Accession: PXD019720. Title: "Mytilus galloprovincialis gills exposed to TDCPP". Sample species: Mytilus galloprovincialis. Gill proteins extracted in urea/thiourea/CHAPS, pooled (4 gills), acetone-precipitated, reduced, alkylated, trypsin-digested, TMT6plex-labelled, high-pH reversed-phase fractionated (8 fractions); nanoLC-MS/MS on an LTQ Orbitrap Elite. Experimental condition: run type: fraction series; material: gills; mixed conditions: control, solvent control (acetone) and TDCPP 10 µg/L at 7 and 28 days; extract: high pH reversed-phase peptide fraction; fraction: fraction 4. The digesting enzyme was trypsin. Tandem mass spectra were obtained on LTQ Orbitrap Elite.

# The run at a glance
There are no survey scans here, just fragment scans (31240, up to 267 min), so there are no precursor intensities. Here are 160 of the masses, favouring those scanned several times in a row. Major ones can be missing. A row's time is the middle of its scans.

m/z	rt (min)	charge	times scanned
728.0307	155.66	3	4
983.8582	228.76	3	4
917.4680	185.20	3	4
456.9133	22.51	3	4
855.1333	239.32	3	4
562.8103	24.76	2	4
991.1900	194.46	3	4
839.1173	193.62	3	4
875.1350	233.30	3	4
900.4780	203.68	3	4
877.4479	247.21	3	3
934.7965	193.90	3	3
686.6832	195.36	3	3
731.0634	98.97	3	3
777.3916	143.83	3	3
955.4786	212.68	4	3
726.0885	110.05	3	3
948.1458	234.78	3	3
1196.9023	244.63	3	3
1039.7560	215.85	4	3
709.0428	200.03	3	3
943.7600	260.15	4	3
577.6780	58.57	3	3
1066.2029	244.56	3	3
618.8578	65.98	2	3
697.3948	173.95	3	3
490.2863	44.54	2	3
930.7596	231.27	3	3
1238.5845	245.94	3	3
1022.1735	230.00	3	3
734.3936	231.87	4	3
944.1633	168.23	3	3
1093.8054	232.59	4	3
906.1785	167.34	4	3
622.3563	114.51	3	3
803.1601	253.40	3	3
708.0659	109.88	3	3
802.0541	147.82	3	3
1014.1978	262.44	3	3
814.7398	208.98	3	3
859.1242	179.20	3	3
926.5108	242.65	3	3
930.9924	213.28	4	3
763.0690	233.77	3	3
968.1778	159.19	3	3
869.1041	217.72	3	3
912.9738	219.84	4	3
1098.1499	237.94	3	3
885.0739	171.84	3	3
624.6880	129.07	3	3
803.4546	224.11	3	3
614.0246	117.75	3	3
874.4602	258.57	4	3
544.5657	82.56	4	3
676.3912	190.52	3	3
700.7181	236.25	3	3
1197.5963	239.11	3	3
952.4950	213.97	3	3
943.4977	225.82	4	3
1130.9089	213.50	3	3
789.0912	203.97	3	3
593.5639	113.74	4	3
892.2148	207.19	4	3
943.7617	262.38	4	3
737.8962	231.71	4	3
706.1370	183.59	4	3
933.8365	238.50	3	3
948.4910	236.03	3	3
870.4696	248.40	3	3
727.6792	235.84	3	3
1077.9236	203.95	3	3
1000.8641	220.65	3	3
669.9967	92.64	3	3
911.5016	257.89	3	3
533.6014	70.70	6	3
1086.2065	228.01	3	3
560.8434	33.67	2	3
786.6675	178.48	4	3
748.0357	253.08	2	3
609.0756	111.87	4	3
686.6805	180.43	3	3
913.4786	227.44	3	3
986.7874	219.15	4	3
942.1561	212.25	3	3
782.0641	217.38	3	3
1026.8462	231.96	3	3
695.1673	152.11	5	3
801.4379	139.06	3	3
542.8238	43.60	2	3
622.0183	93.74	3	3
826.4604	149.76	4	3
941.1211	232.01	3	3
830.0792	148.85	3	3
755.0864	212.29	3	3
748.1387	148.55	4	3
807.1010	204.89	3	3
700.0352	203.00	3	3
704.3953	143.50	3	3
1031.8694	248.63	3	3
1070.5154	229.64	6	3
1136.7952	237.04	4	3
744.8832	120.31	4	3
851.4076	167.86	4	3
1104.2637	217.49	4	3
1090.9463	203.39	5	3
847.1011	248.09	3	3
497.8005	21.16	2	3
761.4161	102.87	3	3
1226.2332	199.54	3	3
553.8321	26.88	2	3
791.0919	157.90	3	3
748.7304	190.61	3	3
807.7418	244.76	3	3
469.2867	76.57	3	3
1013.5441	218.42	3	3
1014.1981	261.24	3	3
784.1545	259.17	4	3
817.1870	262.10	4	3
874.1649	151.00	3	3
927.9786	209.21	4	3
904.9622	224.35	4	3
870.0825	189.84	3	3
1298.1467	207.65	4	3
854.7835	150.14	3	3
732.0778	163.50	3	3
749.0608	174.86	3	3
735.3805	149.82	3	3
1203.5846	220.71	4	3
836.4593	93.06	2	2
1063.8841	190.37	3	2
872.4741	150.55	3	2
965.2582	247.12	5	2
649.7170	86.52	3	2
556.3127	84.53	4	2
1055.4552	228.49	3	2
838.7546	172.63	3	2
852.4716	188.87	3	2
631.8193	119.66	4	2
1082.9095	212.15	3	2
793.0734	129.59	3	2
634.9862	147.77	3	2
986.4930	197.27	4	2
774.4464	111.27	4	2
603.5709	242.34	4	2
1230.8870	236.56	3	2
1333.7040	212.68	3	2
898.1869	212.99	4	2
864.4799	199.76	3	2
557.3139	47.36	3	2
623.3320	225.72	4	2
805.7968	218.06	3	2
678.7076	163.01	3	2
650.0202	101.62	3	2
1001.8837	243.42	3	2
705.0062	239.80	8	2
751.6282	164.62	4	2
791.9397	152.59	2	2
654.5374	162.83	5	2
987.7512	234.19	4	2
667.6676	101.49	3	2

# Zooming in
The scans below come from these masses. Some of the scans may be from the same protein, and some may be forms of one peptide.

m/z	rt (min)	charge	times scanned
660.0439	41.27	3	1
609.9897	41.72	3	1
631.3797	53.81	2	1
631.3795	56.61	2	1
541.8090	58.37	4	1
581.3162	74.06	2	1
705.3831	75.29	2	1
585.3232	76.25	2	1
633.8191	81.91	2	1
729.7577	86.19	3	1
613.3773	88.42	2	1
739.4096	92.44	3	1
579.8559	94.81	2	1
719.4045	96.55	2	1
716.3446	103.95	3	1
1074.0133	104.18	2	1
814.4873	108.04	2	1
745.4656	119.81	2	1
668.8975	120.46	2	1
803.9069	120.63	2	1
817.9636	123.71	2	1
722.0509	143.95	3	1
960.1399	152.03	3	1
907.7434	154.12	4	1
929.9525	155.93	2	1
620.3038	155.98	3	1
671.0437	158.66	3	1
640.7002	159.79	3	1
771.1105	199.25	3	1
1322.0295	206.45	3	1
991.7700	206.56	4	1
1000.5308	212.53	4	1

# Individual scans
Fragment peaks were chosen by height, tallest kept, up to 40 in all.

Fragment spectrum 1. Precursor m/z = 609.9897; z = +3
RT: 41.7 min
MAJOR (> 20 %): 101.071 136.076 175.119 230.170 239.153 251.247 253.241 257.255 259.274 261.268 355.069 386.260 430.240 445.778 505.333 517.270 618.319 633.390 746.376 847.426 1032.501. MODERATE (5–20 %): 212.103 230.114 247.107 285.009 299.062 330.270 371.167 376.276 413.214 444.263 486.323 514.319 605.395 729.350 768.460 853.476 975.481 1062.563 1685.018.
Peak assignments: nothing assigned
Candidate peptides: none found

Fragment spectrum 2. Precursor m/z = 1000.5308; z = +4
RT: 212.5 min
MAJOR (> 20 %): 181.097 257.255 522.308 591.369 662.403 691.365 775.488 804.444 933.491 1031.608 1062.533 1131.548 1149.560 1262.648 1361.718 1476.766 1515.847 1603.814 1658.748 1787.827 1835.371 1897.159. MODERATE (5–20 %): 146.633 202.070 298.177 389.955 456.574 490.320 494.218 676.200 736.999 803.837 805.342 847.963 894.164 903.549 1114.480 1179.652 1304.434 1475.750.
Peak assignments: 298.18: internal PSL; 490.32: y(2); 591.37: y(3); 662.40: y(4); 691.37: b(4); 775.49: y(5); 804.44: b(5); 903.55: y(6); 933.49: b(6); 1031.61: y(7); 1062.53: b(7); 1131.55: b(8)-H2O; 1149.56: b(8); 1262.65: b(9); 1361.72: b(10); 1475.75: b(11); 1603.81: b(12)
Candidate peptides: {"(+229.16)-SC(+57.02)LTLEESLVNQAENPSLVIEDPTVQQLATNK(+229.16)": "very likely"}

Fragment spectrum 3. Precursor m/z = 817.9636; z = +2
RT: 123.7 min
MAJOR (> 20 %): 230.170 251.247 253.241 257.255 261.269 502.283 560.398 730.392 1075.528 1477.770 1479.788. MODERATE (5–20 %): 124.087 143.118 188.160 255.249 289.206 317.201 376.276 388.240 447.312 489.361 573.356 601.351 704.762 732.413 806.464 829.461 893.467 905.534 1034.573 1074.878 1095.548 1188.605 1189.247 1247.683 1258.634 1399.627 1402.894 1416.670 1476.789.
Peak assignments: 230.17: cleaved tag; 289.21: a(1); 317.20: b(1); 376.28: y(1); 388.24: b(2); 447.31: y(2); 502.28: b(3); 560.40: y(3); 573.36: a(4); 601.35: b(4); 730.39: b(5); 806.46: y(5); 829.46: b(6); 905.53: y(6); 1034.57: y(7); 1075.53: b(8); 1188.61: b(9); 1247.68: y(9)
Candidate peptides: {"(+229.16)-SANVEVMDIAK(+229.16)": "near certain"}

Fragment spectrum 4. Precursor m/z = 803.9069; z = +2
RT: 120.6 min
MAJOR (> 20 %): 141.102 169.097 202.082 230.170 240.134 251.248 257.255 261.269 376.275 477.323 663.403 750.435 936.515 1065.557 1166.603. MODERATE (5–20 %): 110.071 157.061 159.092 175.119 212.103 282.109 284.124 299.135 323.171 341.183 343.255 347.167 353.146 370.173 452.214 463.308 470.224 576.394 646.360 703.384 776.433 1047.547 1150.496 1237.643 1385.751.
Peak assignments: 141.10: internal PA-CO; 159.09: immonium W; 169.10: internal PA; 202.08: b(2); 212.10: internal NP; 230.17: cleaved tag; 240.13: internal PAA; 282.11: b(3)-NH3; 299.14: b(3); 341.18: internal PAAT; 353.15: b(4)-NH3; 370.17: b(4); 376.28: y(1); 470.22: internal PAATE; 477.32: y(2); 663.40: y(3); 750.44: y(4); 936.52: y(5); 1047.55: y(6)-H2O; 1065.56: y(6); 1166.60: y(7); 1237.64: y(8)
Candidate peptides: {"SNPAATEWSWTK(+229.16)": "near certain"}

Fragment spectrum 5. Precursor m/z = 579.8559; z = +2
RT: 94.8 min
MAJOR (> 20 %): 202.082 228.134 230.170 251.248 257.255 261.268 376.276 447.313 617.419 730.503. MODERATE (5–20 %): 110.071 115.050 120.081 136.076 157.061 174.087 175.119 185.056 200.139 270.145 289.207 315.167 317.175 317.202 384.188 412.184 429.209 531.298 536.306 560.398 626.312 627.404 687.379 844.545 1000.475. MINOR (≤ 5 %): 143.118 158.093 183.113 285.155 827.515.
Peak assignments: 174.09: a(2); 185.06: b(2)-NH3; 200.14: internal NI-CO; 202.08: b(2); 228.13: internal NI; 230.17: cleaved tag; 285.16: internal NIG; 315.17: b(3); 376.28: y(1); 412.18: b(4)-NH3; 429.21: b(4); 447.31: y(2); 560.40: y(3); 617.42: y(4); 730.50: y(5); 827.52: y(6)-NH3; 844.55: y(6)
Candidate peptides: {"SNINIGLAK(+229.16)": "near certain"}

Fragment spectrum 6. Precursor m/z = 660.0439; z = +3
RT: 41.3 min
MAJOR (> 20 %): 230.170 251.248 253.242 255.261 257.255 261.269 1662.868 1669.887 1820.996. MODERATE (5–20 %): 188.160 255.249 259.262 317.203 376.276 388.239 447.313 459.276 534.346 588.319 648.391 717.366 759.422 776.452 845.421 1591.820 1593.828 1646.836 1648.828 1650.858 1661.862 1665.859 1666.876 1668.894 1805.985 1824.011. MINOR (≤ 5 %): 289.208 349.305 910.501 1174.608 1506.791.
Peak assignments: 230.17: cleaved tag; 289.21: a(1); 317.20: b(1); 376.28: y(1); 388.24: b(2); 447.31: y(2); 459.28: b(3); 534.35: y(3); 588.32: b(4); 648.39: y(4); 717.37: b(5); 759.42: y(5)-NH3; 776.45: y(5); 845.42: b(6)
Candidate peptides: {"(+229.16)-SAAEEQK(+229.16)QNSAK(+229.16)": "very likely"}

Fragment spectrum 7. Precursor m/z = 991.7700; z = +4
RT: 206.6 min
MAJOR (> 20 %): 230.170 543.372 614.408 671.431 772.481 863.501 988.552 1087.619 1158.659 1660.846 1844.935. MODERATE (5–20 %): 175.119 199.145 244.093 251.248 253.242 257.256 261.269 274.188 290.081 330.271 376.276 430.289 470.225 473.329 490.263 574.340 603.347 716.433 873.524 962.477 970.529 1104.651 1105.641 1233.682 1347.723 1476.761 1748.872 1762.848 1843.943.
Peak assignments: 175.12: y(1); 230.17: cleaved tag; 244.09: internal EN; 274.19: y(2); 290.08: internal C(+57.02)E; 430.29: b(2); 490.26: y(4); 543.37: b(3); 574.34: internal TDK(+229.16); 603.35: y(5); 614.41: b(4); 671.43: b(5); 716.43: y(6); 772.48: b(6); 863.50: y(7); 873.52: b(7); 970.53: b(8)-H2O; 988.55: b(8); 1087.62: b(9); 1104.65: y(9); 1158.66: b(10); 1233.68: y(10); 1347.72: y(11); 1476.76: y(12); 1660.85: y(14); 1844.94: y(16)
Candidate peptides: {"(+229.16)-VTLAGTTDVAC(+57.02)EVTDK(+229.16)PSPSENEIQFILSEVR": "near certain"}

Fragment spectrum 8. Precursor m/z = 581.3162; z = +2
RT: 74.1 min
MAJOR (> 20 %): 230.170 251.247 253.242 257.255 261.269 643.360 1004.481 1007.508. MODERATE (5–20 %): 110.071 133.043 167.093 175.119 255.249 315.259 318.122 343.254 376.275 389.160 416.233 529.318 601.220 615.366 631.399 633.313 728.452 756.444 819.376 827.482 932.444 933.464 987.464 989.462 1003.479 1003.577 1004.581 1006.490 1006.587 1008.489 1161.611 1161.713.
Peak assignments: 133.04: immonium C(cam); 175.12: y(1); 230.17: cleaved tag; 315.26: a(1); 318.12: y(2)-NH3; 343.25: b(1); 389.16: y(3)-NH3; 529.32: b(3); 615.37: a(4); 633.31: y(5); 643.36: b(4); 728.45: a(5); 756.44: b(5); 819.38: y(7); 827.48: b(6)
Candidate peptides: {"(+229.16)-LGENIAC(+57.02)R": "near certain"}

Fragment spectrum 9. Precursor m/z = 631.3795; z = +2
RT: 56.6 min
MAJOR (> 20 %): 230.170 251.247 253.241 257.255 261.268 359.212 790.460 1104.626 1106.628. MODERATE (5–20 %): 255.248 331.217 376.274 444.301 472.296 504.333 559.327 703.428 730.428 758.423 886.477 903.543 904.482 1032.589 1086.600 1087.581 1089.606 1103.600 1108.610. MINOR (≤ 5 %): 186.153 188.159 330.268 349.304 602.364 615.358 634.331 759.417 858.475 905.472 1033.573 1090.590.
Peak assignments: 230.17: cleaved tag; 331.22: a(1); 359.21: b(1); 376.27: y(1); 444.30: a(2); 472.30: b(2); 504.33: y(2); 559.33: b(3); 615.36: y(3)-NH3; 703.43: y(4); 730.43: a(5); 758.42: b(5); 790.46: y(5); 886.48: b(6); 903.54: y(6)
Candidate peptides: {"(+229.16)-EISAQQK(+229.16)": "toss-up"}

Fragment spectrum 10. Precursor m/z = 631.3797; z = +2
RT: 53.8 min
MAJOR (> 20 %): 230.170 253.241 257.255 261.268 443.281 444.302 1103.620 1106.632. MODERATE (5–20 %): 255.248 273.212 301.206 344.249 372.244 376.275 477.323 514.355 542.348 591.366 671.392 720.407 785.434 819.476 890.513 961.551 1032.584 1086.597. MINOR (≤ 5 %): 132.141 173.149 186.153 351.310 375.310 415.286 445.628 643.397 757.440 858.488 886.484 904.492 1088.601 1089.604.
Peak assignments: 230.17: cleaved tag; 273.21: a(1); 301.21: b(1); 344.25: a(2); 372.24: b(2); 376.28: y(1); 415.29: a(3); 443.28: b(3); 477.32: y(2); 514.36: a(4); 542.35: b(4); 591.37: y(3); 643.40: a(5); 671.39: b(5); 720.41: y(4); 757.44: a(6); 785.43: b(6); 819.48: y(5); 858.49: a(7); 886.48: b(7); 890.51: y(6); 961.55: y(7)
Candidate peptides: {"(+229.16)-AAAVENTK(+229.16)": "near certain"}

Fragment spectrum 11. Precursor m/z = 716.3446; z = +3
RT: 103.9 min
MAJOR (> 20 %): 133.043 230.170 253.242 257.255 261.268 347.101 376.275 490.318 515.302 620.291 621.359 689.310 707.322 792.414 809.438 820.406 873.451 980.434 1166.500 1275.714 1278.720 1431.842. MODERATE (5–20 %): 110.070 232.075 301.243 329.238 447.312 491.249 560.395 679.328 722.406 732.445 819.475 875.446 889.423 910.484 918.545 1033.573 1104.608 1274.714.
Peak assignments: 133.04: immonium C(cam); 230.17: cleaved tag; 232.08: internal C(+57.02)A; 347.10: internal C(+57.02)AD; 376.28: y(1); 490.32: y(2); 491.25: b(2); 620.29: b(3); 621.36: y(3); 679.33: a(4); 689.31: b(4)-H2O; 707.32: b(4); 722.41: y(4); 792.41: y(5)-NH3; 809.44: y(5); 820.41: b(5); 910.48: y(6); 980.43: b(6); 1166.50: b(8)
Candidate peptides: {"(+229.16)-TC(+57.02)ESIC(+57.02)ADATSTMNK(+229.16)": "near certain"}

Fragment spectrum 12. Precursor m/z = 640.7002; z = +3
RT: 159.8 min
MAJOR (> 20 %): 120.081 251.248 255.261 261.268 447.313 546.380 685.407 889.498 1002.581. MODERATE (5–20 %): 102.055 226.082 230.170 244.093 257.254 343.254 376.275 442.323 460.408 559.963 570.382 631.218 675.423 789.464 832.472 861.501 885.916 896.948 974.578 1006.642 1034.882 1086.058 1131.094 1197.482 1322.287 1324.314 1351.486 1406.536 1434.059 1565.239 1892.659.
Peak assignments: 102.06: immonium E; 120.08: immonium F; 230.17: cleaved tag; 244.09: internal QD; 343.25: b(1); 376.28: y(1); 442.32: b(2); 447.31: y(2); 546.38: y(3); 570.38: b(3); 675.42: y(4); 685.41: b(4); 789.46: y(5); 832.47: b(5); 861.50: a(6); 889.50: b(6); 1002.58: b(7)
Candidate peptides: {"(+229.16)-LVQDFGLENEVAK(+229.16)": "near certain"}

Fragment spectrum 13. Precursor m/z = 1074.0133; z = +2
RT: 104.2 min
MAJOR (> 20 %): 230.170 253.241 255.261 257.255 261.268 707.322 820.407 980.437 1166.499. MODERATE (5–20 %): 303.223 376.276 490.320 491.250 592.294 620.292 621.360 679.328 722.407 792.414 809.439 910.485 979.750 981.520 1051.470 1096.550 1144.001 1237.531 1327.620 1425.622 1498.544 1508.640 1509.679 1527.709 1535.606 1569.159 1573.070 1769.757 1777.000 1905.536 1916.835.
Same neutral mass as scan 11, at another charge and at about the same time. The peaks in common include that scan's b(6), b(8), y(1), y(2), y(3), y(4), y(5) and y(6).
Peak assignments: 230.17: cleaved tag; 303.22: a(1); 376.28: y(1); 490.32: y(2); 491.25: b(2); 592.29: a(3); 620.29: b(3); 621.36: y(3); 679.33: a(4); 707.32: b(4); 722.41: y(4); 792.41: y(5)-NH3; 809.44: y(5); 820.41: b(5); 910.49: y(6); 980.44: b(6); 981.52: y(7); 1051.47: b(7); 1096.55: y(8); 1166.50: b(8); 1237.53: b(9); 1327.62: y(10); 1425.62: b(11); 1508.64: b(12)-H2O
Candidate peptides: {"(+229.16)-TC(+57.02)ESIC(+57.02)ADATSTMNK(+229.16)": "near certain"}

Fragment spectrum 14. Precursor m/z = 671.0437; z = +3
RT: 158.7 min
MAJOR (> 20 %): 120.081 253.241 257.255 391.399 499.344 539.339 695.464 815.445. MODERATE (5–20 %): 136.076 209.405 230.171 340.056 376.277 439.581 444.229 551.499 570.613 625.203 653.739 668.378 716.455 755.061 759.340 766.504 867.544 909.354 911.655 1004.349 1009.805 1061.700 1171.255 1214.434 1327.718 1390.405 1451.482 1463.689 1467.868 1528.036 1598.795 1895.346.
Peak assignments: 120.08: immonium F; 136.08: immonium Y; 230.17: cleaved tag; 376.28: y(1); 499.34: b(3); 539.34: y(2); 668.38: y(3); 695.46: b(5); 766.50: b(6); 815.45: y(4); 867.54: b(7)
Candidate peptides: {"(+229.16)-GLVPVATEAEFEYK(+229.16)": "near certain"}

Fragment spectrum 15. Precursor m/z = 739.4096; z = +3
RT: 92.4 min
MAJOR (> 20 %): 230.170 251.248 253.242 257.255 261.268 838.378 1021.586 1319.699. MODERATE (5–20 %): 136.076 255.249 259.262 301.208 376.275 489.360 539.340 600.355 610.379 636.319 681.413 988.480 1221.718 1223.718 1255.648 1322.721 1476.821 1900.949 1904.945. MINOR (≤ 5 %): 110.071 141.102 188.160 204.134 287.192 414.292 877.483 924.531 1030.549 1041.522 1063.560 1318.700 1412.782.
Peak assignments: 136.08: immonium Y; 230.17: cleaved tag; 287.19: b(1); 376.28: y(1); 539.34: y(2); 610.38: y(3); 636.32: b(4); 681.41: y(4); 838.38: b(6); 924.53: y(7); 1021.59: y(8)
Candidate peptides: {"(+229.16)-GYADSDK(+229.16)PSGVAAYK(+229.16)": "near certain"}

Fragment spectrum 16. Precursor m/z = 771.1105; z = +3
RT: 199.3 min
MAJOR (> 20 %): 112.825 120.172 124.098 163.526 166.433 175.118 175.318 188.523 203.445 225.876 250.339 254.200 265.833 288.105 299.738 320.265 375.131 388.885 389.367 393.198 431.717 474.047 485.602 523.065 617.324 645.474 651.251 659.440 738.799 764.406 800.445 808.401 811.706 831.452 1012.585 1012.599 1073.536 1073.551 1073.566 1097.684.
Peak assignments: 175.12: y(1); 617.32: y(5); 800.45: b(5); 831.45: y(7); 1012.60: b(7); 1073.57: y(9)
Candidate peptides: {"(+229.16)-RDDIAIVLINQTIAEEIR": "very likely"}

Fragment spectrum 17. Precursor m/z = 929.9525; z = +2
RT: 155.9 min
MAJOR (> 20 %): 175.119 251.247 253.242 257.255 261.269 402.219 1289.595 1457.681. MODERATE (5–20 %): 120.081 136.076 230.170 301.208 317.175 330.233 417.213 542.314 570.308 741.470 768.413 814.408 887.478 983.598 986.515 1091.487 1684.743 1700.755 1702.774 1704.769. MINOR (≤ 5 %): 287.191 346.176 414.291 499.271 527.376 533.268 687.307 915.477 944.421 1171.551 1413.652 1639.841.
Peak assignments: 120.08: immonium F; 136.08: immonium Y; 175.12: y(1); 230.17: cleaved tag; 287.19: b(1); 346.18: internal PTF; 402.22: b(2); 417.21: internal APTF; 499.27: b(3); 542.31: a(4); 570.31: b(4); 687.31: y(5); 768.41: b(6); 887.48: a(7); 915.48: b(7); 944.42: y(7); 986.52: b(8); 1091.49: y(8); 1289.60: y(10); 1457.68: y(12)
Candidate peptides: {"(+229.16)-GDPAPTFAWYYADR": "near certain"}

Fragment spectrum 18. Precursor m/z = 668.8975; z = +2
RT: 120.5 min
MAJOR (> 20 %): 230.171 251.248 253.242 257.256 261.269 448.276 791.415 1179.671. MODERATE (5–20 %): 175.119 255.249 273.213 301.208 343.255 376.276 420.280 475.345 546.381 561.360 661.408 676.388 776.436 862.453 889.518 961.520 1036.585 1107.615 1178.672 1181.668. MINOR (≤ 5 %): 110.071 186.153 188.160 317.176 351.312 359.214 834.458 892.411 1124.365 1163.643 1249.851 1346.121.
Peak assignments: 230.17: cleaved tag; 273.21: a(1); 301.21: b(1); 376.28: y(1); 420.28: a(2); 448.28: b(2); 475.35: y(2); 546.38: y(3); 561.36: b(3); 661.41: y(4); 676.39: b(4); 776.44: y(5); 791.42: b(5); 834.46: a(6); 862.45: b(6); 889.52: y(6); 961.52: b(7); 1036.59: y(7)
Candidate peptides: {"(+229.16)-AFIDDAVK(+229.16)": "near certain"}

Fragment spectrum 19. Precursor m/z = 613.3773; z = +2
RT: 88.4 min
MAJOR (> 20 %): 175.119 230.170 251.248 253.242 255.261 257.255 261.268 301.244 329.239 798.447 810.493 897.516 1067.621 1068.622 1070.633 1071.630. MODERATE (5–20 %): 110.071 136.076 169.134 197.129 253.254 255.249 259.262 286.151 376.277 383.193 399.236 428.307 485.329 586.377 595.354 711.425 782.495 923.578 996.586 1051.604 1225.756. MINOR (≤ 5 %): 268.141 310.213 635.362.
Peak assignments: 175.12: y(1); 230.17: cleaved tag; 286.15: y(2)-NH3; 301.24: a(1); 310.21: internal PVI; 329.24: b(1); 383.19: internal VGEP; 399.24: y(3)-NH3; 428.31: b(2); 485.33: b(3); 595.35: y(5)-NH3; 711.43: b(5); 782.50: a(6); 798.45: y(7); 810.49: b(6); 897.52: y(8); 923.58: b(7)
Candidate peptides: {"(+229.16)-VVGEPVIQR": "near certain"}

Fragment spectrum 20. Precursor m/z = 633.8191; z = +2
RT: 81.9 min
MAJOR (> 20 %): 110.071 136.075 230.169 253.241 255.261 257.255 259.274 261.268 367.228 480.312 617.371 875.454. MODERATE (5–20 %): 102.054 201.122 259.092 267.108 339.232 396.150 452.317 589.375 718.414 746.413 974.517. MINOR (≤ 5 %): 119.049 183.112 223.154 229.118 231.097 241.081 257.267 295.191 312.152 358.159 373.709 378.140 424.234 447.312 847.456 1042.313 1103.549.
Peak assignments: nothing assigned
Candidate peptides: not identified

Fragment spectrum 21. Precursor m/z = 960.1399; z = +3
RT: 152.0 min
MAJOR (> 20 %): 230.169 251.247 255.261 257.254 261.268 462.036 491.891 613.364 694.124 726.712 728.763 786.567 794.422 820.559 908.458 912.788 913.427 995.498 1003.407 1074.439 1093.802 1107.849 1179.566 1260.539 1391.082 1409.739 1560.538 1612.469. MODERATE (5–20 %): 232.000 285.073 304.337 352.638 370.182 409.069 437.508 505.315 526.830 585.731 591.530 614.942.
Peak assignments: 230.17: cleaved tag; 794.42: b(6); 908.46: b(7); 995.50: b(8); 1003.41: y(8); 1074.44: y(9); 1179.57: b(10)
Candidate peptides: {"(+229.16)-YSGGTVNSPSLVISNVANSDEGYYR": "very likely"}

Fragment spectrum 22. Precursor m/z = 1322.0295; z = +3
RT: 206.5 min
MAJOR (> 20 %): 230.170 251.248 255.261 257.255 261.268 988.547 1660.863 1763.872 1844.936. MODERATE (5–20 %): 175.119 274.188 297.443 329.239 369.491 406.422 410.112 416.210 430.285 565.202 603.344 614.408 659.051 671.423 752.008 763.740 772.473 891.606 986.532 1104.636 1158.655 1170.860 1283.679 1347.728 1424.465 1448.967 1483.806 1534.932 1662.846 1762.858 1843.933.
Same neutral mass as scan 7, in a different charge state and at about the same time. Recurring here: scan 7's b(10), y(1), y(2), y(5), y(9), y(11), y(14) and y(16).
Peak assignments: 175.12: y(1); 230.17: cleaved tag; 274.19: y(2); 329.24: b(1); 430.29: b(2); 603.34: y(5); 614.41: b(4); 671.42: b(5); 772.47: b(6); 988.55: b(8); 1104.64: y(9); 1158.66: b(10); 1347.73: y(11); 1660.86: y(14); 1762.86: b(15); 1763.87: b(15)+i; 1844.94: y(16)
Candidate peptides: {"(+229.16)-VTLAGTTDVAC(+57.02)EVTDK(+229.16)PSPSENEIQFILSEVR": "very likely"}

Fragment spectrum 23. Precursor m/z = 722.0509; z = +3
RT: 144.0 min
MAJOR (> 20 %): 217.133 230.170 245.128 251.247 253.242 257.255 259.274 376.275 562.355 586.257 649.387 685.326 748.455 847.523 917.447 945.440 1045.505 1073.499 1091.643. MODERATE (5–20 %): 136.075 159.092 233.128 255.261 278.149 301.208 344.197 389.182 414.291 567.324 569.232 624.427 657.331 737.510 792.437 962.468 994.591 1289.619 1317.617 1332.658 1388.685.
Peak assignments: 136.08: immonium Y; 159.09: immonium W; 217.13: internal PF-CO; 230.17: cleaved tag; 245.13: internal PF; 344.20: internal PFV; 376.28: y(1); 389.18: internal PYQ; 562.36: y(2); 569.23: b(5)-NH3; 586.26: b(5); 649.39: y(3); 657.33: a(6); 685.33: b(6); 748.46: y(4); 847.52: y(5); 917.45: a(8); 945.44: b(8); 994.59: y(6); 1045.51: a(9); 1073.50: b(9); 1091.64: y(7); 1289.62: a(11); 1317.62: b(11)
Candidate peptides: {"RGQEDVPYQPFVVSWK(+229.16)": "near certain"}

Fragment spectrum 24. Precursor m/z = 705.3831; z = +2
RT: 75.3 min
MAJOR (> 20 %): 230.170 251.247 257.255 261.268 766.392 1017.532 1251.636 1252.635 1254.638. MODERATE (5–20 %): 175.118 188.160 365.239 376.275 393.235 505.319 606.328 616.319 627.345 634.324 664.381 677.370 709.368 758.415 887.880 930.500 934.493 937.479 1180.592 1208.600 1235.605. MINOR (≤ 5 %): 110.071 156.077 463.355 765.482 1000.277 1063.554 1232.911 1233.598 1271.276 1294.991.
Peak assignments: 175.12: y(1); 230.17: cleaved tag; 365.24: a(1); 393.24: b(1); 627.35: y(6)-NH3; 709.37: b(5); 758.42: y(8); 766.39: b(6); 930.50: y(10); 1017.53: y(11); 1063.55: b(9)
Candidate peptides: {"(+229.16)-YSTAGGPLSTAR": "near certain"}

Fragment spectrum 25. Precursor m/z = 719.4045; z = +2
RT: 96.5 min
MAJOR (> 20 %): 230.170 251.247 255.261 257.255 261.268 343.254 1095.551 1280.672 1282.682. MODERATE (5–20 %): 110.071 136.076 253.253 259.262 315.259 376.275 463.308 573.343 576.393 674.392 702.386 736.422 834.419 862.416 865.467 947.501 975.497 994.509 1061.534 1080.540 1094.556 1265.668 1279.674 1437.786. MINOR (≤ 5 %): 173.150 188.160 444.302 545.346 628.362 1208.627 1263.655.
Peak assignments: 230.17: cleaved tag; 315.26: a(1); 343.25: b(1); 376.28: y(1); 444.30: b(2); 463.31: y(2); 545.35: a(3); 573.34: b(3); 576.39: y(3); 674.39: a(4); 702.39: b(4); 736.42: y(4); 834.42: a(5); 862.42: b(5); 865.47: y(5); 947.50: a(6); 975.50: b(6); 994.51: y(6); 1095.55: y(7)
Candidate peptides: {"(+229.16)-ITEEC(+57.02)LSK(+229.16)": "near certain"}

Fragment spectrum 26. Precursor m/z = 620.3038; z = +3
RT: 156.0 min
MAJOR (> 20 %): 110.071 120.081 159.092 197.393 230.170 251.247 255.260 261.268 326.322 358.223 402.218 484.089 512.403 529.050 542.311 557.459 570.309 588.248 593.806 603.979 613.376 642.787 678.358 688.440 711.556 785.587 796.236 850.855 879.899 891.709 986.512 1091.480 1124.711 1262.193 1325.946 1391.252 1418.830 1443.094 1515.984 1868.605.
The same neutral mass as scan 17, in a different charge state and at about the same time. The peaks in common include that scan's b(2), b(4), b(8) and y(8).
Peak assignments: 120.08: immonium F; 159.09: immonium W; 230.17: cleaved tag; 402.22: b(2); 542.31: a(4); 570.31: b(4); 986.51: b(8); 1091.48: y(8)
Candidate peptides: {"(+229.16)-GDPAPTFAWYYADR": "very likely"}

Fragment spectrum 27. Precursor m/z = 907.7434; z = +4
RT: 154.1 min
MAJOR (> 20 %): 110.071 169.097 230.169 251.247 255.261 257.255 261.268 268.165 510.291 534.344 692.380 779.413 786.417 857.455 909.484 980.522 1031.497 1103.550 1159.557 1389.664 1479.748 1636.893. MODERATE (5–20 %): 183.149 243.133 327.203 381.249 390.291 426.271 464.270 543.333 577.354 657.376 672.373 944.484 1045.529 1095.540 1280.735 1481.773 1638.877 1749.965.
Peak assignments: 110.07: immonium H; 169.10: internal PA; 230.17: cleaved tag; 243.13: internal IE; 268.17: internal PAV; 381.25: internal IPAV; 464.27: b(2); 510.29: internal PAVIE; 534.34: y(3); 577.35: b(3); 657.38: internal PSK(+229.16)D; 692.38: b(4); 779.41: b(5); 909.48: y(6); 980.52: y(7); 1031.50: b(7); 1159.56: b(8); 1481.77: b(23)-NH3^2; 1636.89: y(11)
Candidate peptides: {"(+229.16)-YAIDSHDQPIPAVIEIPSK(+229.16)DAPYDASK(+229.16)": "very likely"}

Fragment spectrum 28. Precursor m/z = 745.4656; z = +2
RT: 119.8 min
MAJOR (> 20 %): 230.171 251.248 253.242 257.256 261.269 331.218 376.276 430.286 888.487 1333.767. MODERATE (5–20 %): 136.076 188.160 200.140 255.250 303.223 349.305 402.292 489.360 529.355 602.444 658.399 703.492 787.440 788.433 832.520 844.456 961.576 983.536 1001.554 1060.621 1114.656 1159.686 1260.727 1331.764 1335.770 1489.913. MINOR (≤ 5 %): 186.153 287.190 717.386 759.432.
Peak assignments: 230.17: cleaved tag; 303.22: a(1); 331.22: b(1); 376.28: y(1); 402.29: a(2); 430.29: b(2); 489.36: y(2); 529.36: b(3); 602.44: y(3); 658.40: b(4); 703.49: y(4); 787.44: b(5); 888.49: b(6); 961.58: y(6); 1114.66: b(8)
Candidate peptides: {"(+229.16)-TVVEETIIK(+229.16)": "near certain"}

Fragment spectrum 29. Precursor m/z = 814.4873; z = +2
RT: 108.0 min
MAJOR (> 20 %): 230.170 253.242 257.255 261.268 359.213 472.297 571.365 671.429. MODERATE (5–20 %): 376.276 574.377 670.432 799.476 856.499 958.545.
Peak assignments: 230.17: cleaved tag; 359.21: b(1); 376.28: y(1); 472.30: b(2); 571.37: b(3); 574.38: y(3); 670.43: b(4); 671.43: y(4); 799.48: b(5); 856.50: b(6); 958.55: y(7)
Candidate peptides: {"(+229.16)-ELVVEGTPPTK(+229.16)": "near certain"}

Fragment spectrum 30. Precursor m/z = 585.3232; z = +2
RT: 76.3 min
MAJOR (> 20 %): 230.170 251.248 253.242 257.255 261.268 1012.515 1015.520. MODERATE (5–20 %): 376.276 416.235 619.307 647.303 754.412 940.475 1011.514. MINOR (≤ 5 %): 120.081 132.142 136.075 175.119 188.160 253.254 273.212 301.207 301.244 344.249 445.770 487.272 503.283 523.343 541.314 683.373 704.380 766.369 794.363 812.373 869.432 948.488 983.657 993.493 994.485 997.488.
Peak assignments: nothing assigned
Candidate peptides: no confident match

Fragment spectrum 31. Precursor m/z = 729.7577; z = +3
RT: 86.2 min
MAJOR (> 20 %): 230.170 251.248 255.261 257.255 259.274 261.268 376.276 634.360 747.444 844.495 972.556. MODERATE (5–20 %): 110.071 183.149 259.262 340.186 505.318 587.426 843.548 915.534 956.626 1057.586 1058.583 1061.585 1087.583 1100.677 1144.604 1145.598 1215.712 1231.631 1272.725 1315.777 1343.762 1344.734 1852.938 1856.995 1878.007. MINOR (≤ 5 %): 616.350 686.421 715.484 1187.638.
Peak assignments: 230.17: cleaved tag; 340.19: internal PIE; 376.28: y(1); 505.32: y(2); 587.43: b(1); 616.35: y(3)-H2O; 634.36: y(3); 715.48: b(2); 747.44: y(4); 843.55: b(3); 844.50: y(5); 915.53: y(6); 956.63: b(4); 972.56: y(7); 1087.58: y(8); 1100.68: b(6); 1144.60: y(9); 1145.60: y(9)+i; 1215.71: b(7); 1231.63: y(10); 1272.73: b(8); 1315.78: a(9); 1343.76: b(9); 1344.73: y(11)
Candidate peptides: {"(+229.16)-K(+229.16)QQLSGN(+0.98)GAPIEEK(+229.16)": "near certain"}

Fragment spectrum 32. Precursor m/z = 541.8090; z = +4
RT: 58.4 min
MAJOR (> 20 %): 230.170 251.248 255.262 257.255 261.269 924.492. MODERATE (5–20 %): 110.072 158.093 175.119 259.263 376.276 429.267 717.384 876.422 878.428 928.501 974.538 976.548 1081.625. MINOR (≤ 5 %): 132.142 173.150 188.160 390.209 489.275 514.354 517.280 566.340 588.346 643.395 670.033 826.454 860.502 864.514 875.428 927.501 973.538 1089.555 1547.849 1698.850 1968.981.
Peak assignments: 158.09: y(1)-NH3; 175.12: y(1); 230.17: cleaved tag; 390.21: y(4); 489.28: y(5); 517.28: b(5)^2; 566.34: y(9)^2; 588.35: y(6); 717.38: y(7)
Candidate peptides: {"(+229.16)-SK(+229.16)DEN(+0.98)GK(+229.16)EVVSGAR": "very likely"}

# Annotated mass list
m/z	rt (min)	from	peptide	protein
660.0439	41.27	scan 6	(+229.16)-SAAEEQK(+229.16)QNSAK(+229.16)	Microtubule-associated protein Jupiter (A0A8B6CE16)
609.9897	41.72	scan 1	unknown	-
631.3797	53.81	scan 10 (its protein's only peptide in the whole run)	(+229.16)-AAAVENTK(+229.16)	Choline dehydrogenase (A0A8B6G127) (rests on one peptide)
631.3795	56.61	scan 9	(+229.16)-EISAQQK(+229.16) (uncertain)	Signal transducer and activator of transcription 5B (A0A8B6EWX1), if the peptide is right
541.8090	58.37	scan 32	(+229.16)-SK(+229.16)DEN(+0.98)GK(+229.16)EVVSGAR	Glycerol-3-phosphate dehydrogenase (A0A8B6FJG6)
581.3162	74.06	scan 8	(+229.16)-LGENIAC(+57.02)R	SCP domain-containing protein (A0A8B6CZB4)
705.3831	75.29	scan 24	(+229.16)-YSTAGGPLSTAR	Secreted protein (A0A8B6EPU2)
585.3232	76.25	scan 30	unknown	-
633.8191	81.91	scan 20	unknown	-
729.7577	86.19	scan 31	(+229.16)-K(+229.16)QQLSGN(+0.98)GAPIEEK(+229.16)	Signal transducer and activator of transcription 5B (A0A8B6EWX1)
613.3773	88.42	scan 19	(+229.16)-VVGEPVIQR	Uncharacterized protein (A0A8B6CSW2)
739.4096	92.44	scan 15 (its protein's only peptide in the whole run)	(+229.16)-GYADSDK(+229.16)PSGVAAYK(+229.16)	AB hydrolase-1 domain-containing protein (A0A8B6HJC0) (rests on one peptide)
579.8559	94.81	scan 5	SNINIGLAK(+229.16)	Hemicentin (A0A8B6HCL2)
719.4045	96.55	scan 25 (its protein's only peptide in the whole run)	(+229.16)-ITEEC(+57.02)LSK(+229.16)	Chitin-binding type-4 domain-containing protein (A0A8B6HPZ3) (rests on one peptide)
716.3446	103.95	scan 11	(+229.16)-TC(+57.02)ESIC(+57.02)ADATSTMNK(+229.16)	Secreted protein (A0A8B6EPU2)
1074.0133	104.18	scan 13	(+229.16)-TC(+57.02)ESIC(+57.02)ADATSTMNK(+229.16)	Secreted protein (A0A8B6EPU2)
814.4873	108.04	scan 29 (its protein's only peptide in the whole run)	(+229.16)-ELVVEGTPPTK(+229.16)	SCP domain-containing protein (A0A8B6EJQ6) (rests on one peptide)
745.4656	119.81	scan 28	(+229.16)-TVVEETIIK(+229.16)	SCP domain-containing protein (A0A8B6CZB4)
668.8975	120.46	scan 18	(+229.16)-AFIDDAVK(+229.16)	SCP domain-containing protein (A0A8B6CZB4)
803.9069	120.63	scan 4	SNPAATEWSWTK(+229.16)	Hemicentin (A0A8B6HCL2)
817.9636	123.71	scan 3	(+229.16)-SANVEVMDIAK(+229.16)	Glycine cleavage system P protein (A0A8B6EPE6)
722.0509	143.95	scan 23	RGQEDVPYQPFVVSWK(+229.16)	Secreted protein (A0A8B6EPU2)
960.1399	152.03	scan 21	(+229.16)-YSGGTVNSPSLVISNVANSDEGYYR	Hemicentin (A0A8B6HCL2)
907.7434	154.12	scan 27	(+229.16)-YAIDSHDQPIPAVIEIPSK(+229.16)DAPYDASK(+229.16)	V-type proton ATPase subunit F (A0A8B6EJ15)
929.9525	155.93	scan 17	(+229.16)-GDPAPTFAWYYADR	Hemicentin (A0A8B6HCL2)
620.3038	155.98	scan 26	(+229.16)-GDPAPTFAWYYADR	Hemicentin (A0A8B6HCL2)
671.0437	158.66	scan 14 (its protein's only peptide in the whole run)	(+229.16)-GLVPVATEAEFEYK(+229.16)	Oxysterol-binding protein (A0A8B6HSA2) (rests on one peptide)
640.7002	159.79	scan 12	(+229.16)-LVQDFGLENEVAK(+229.16)	Glycerol-3-phosphate dehydrogenase (A0A8B6FJG6)
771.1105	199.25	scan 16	(+229.16)-RDDIAIVLINQTIAEEIR	V-type proton ATPase subunit F (A0A8B6EJ15)
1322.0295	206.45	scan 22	(+229.16)-VTLAGTTDVAC(+57.02)EVTDK(+229.16)PSPSENEIQFILSEVR	Glycerol-3-phosphate dehydrogenase (A0A8B6FJG6)
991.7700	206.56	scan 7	(+229.16)-VTLAGTTDVAC(+57.02)EVTDK(+229.16)PSPSENEIQFILSEVR	Glycerol-3-phosphate dehydrogenase (A0A8B6FJG6)
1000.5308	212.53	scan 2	(+229.16)-SC(+57.02)LTLEESLVNQAENPSLVIEDPTVQQLATNK(+229.16)	Signal transducer and activator of transcription 5B (A0A8B6EWX1)

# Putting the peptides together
- Scans 2 and 31: 2 peptides of Signal transducer and activator of transcription 5B (MGAL_10B092482, A0A8B6EWX1). These scans cover residues 186-217 and 363-376 of its 1598 residues. Scan 9 may belong here too.
- Scans 4, 5, 17, 21 and 26: 4 peptides of Hemicentin (MGAL_10B039176, A0A8B6HCL2). These scans cover residues 1988-1996, 3099-3123, 3965-3978 and 4047-4058 of its 4279 residues.
- Scans 7, 12, 22 and 32: 3 peptides of Glycerol-3-phosphate dehydrogenase (MGAL_10B063927, A0A8B6FJG6). These scans cover residues 356-369, 449-480 and 584-596 of its 822 residues.
- Scans 8, 18 and 28: 3 peptides of SCP domain-containing protein (MGAL_10B020302, A0A8B6CZB4). These scans cover residues 83-91, 169-176 and 225-232 of its 318 residues.
- Scans 11, 13, 23 and 24: 3 peptides of Secreted protein (MGAL_10B009658, A0A8B6EPU2). These scans cover residues 56-82 and 93-108 of its 128 residues.
- Scans 16 and 27: 2 peptides of V-type proton ATPase subunit F (MGAL_10B055162, A0A8B6EJ15). These scans cover residues 61-105 of its 122 residues.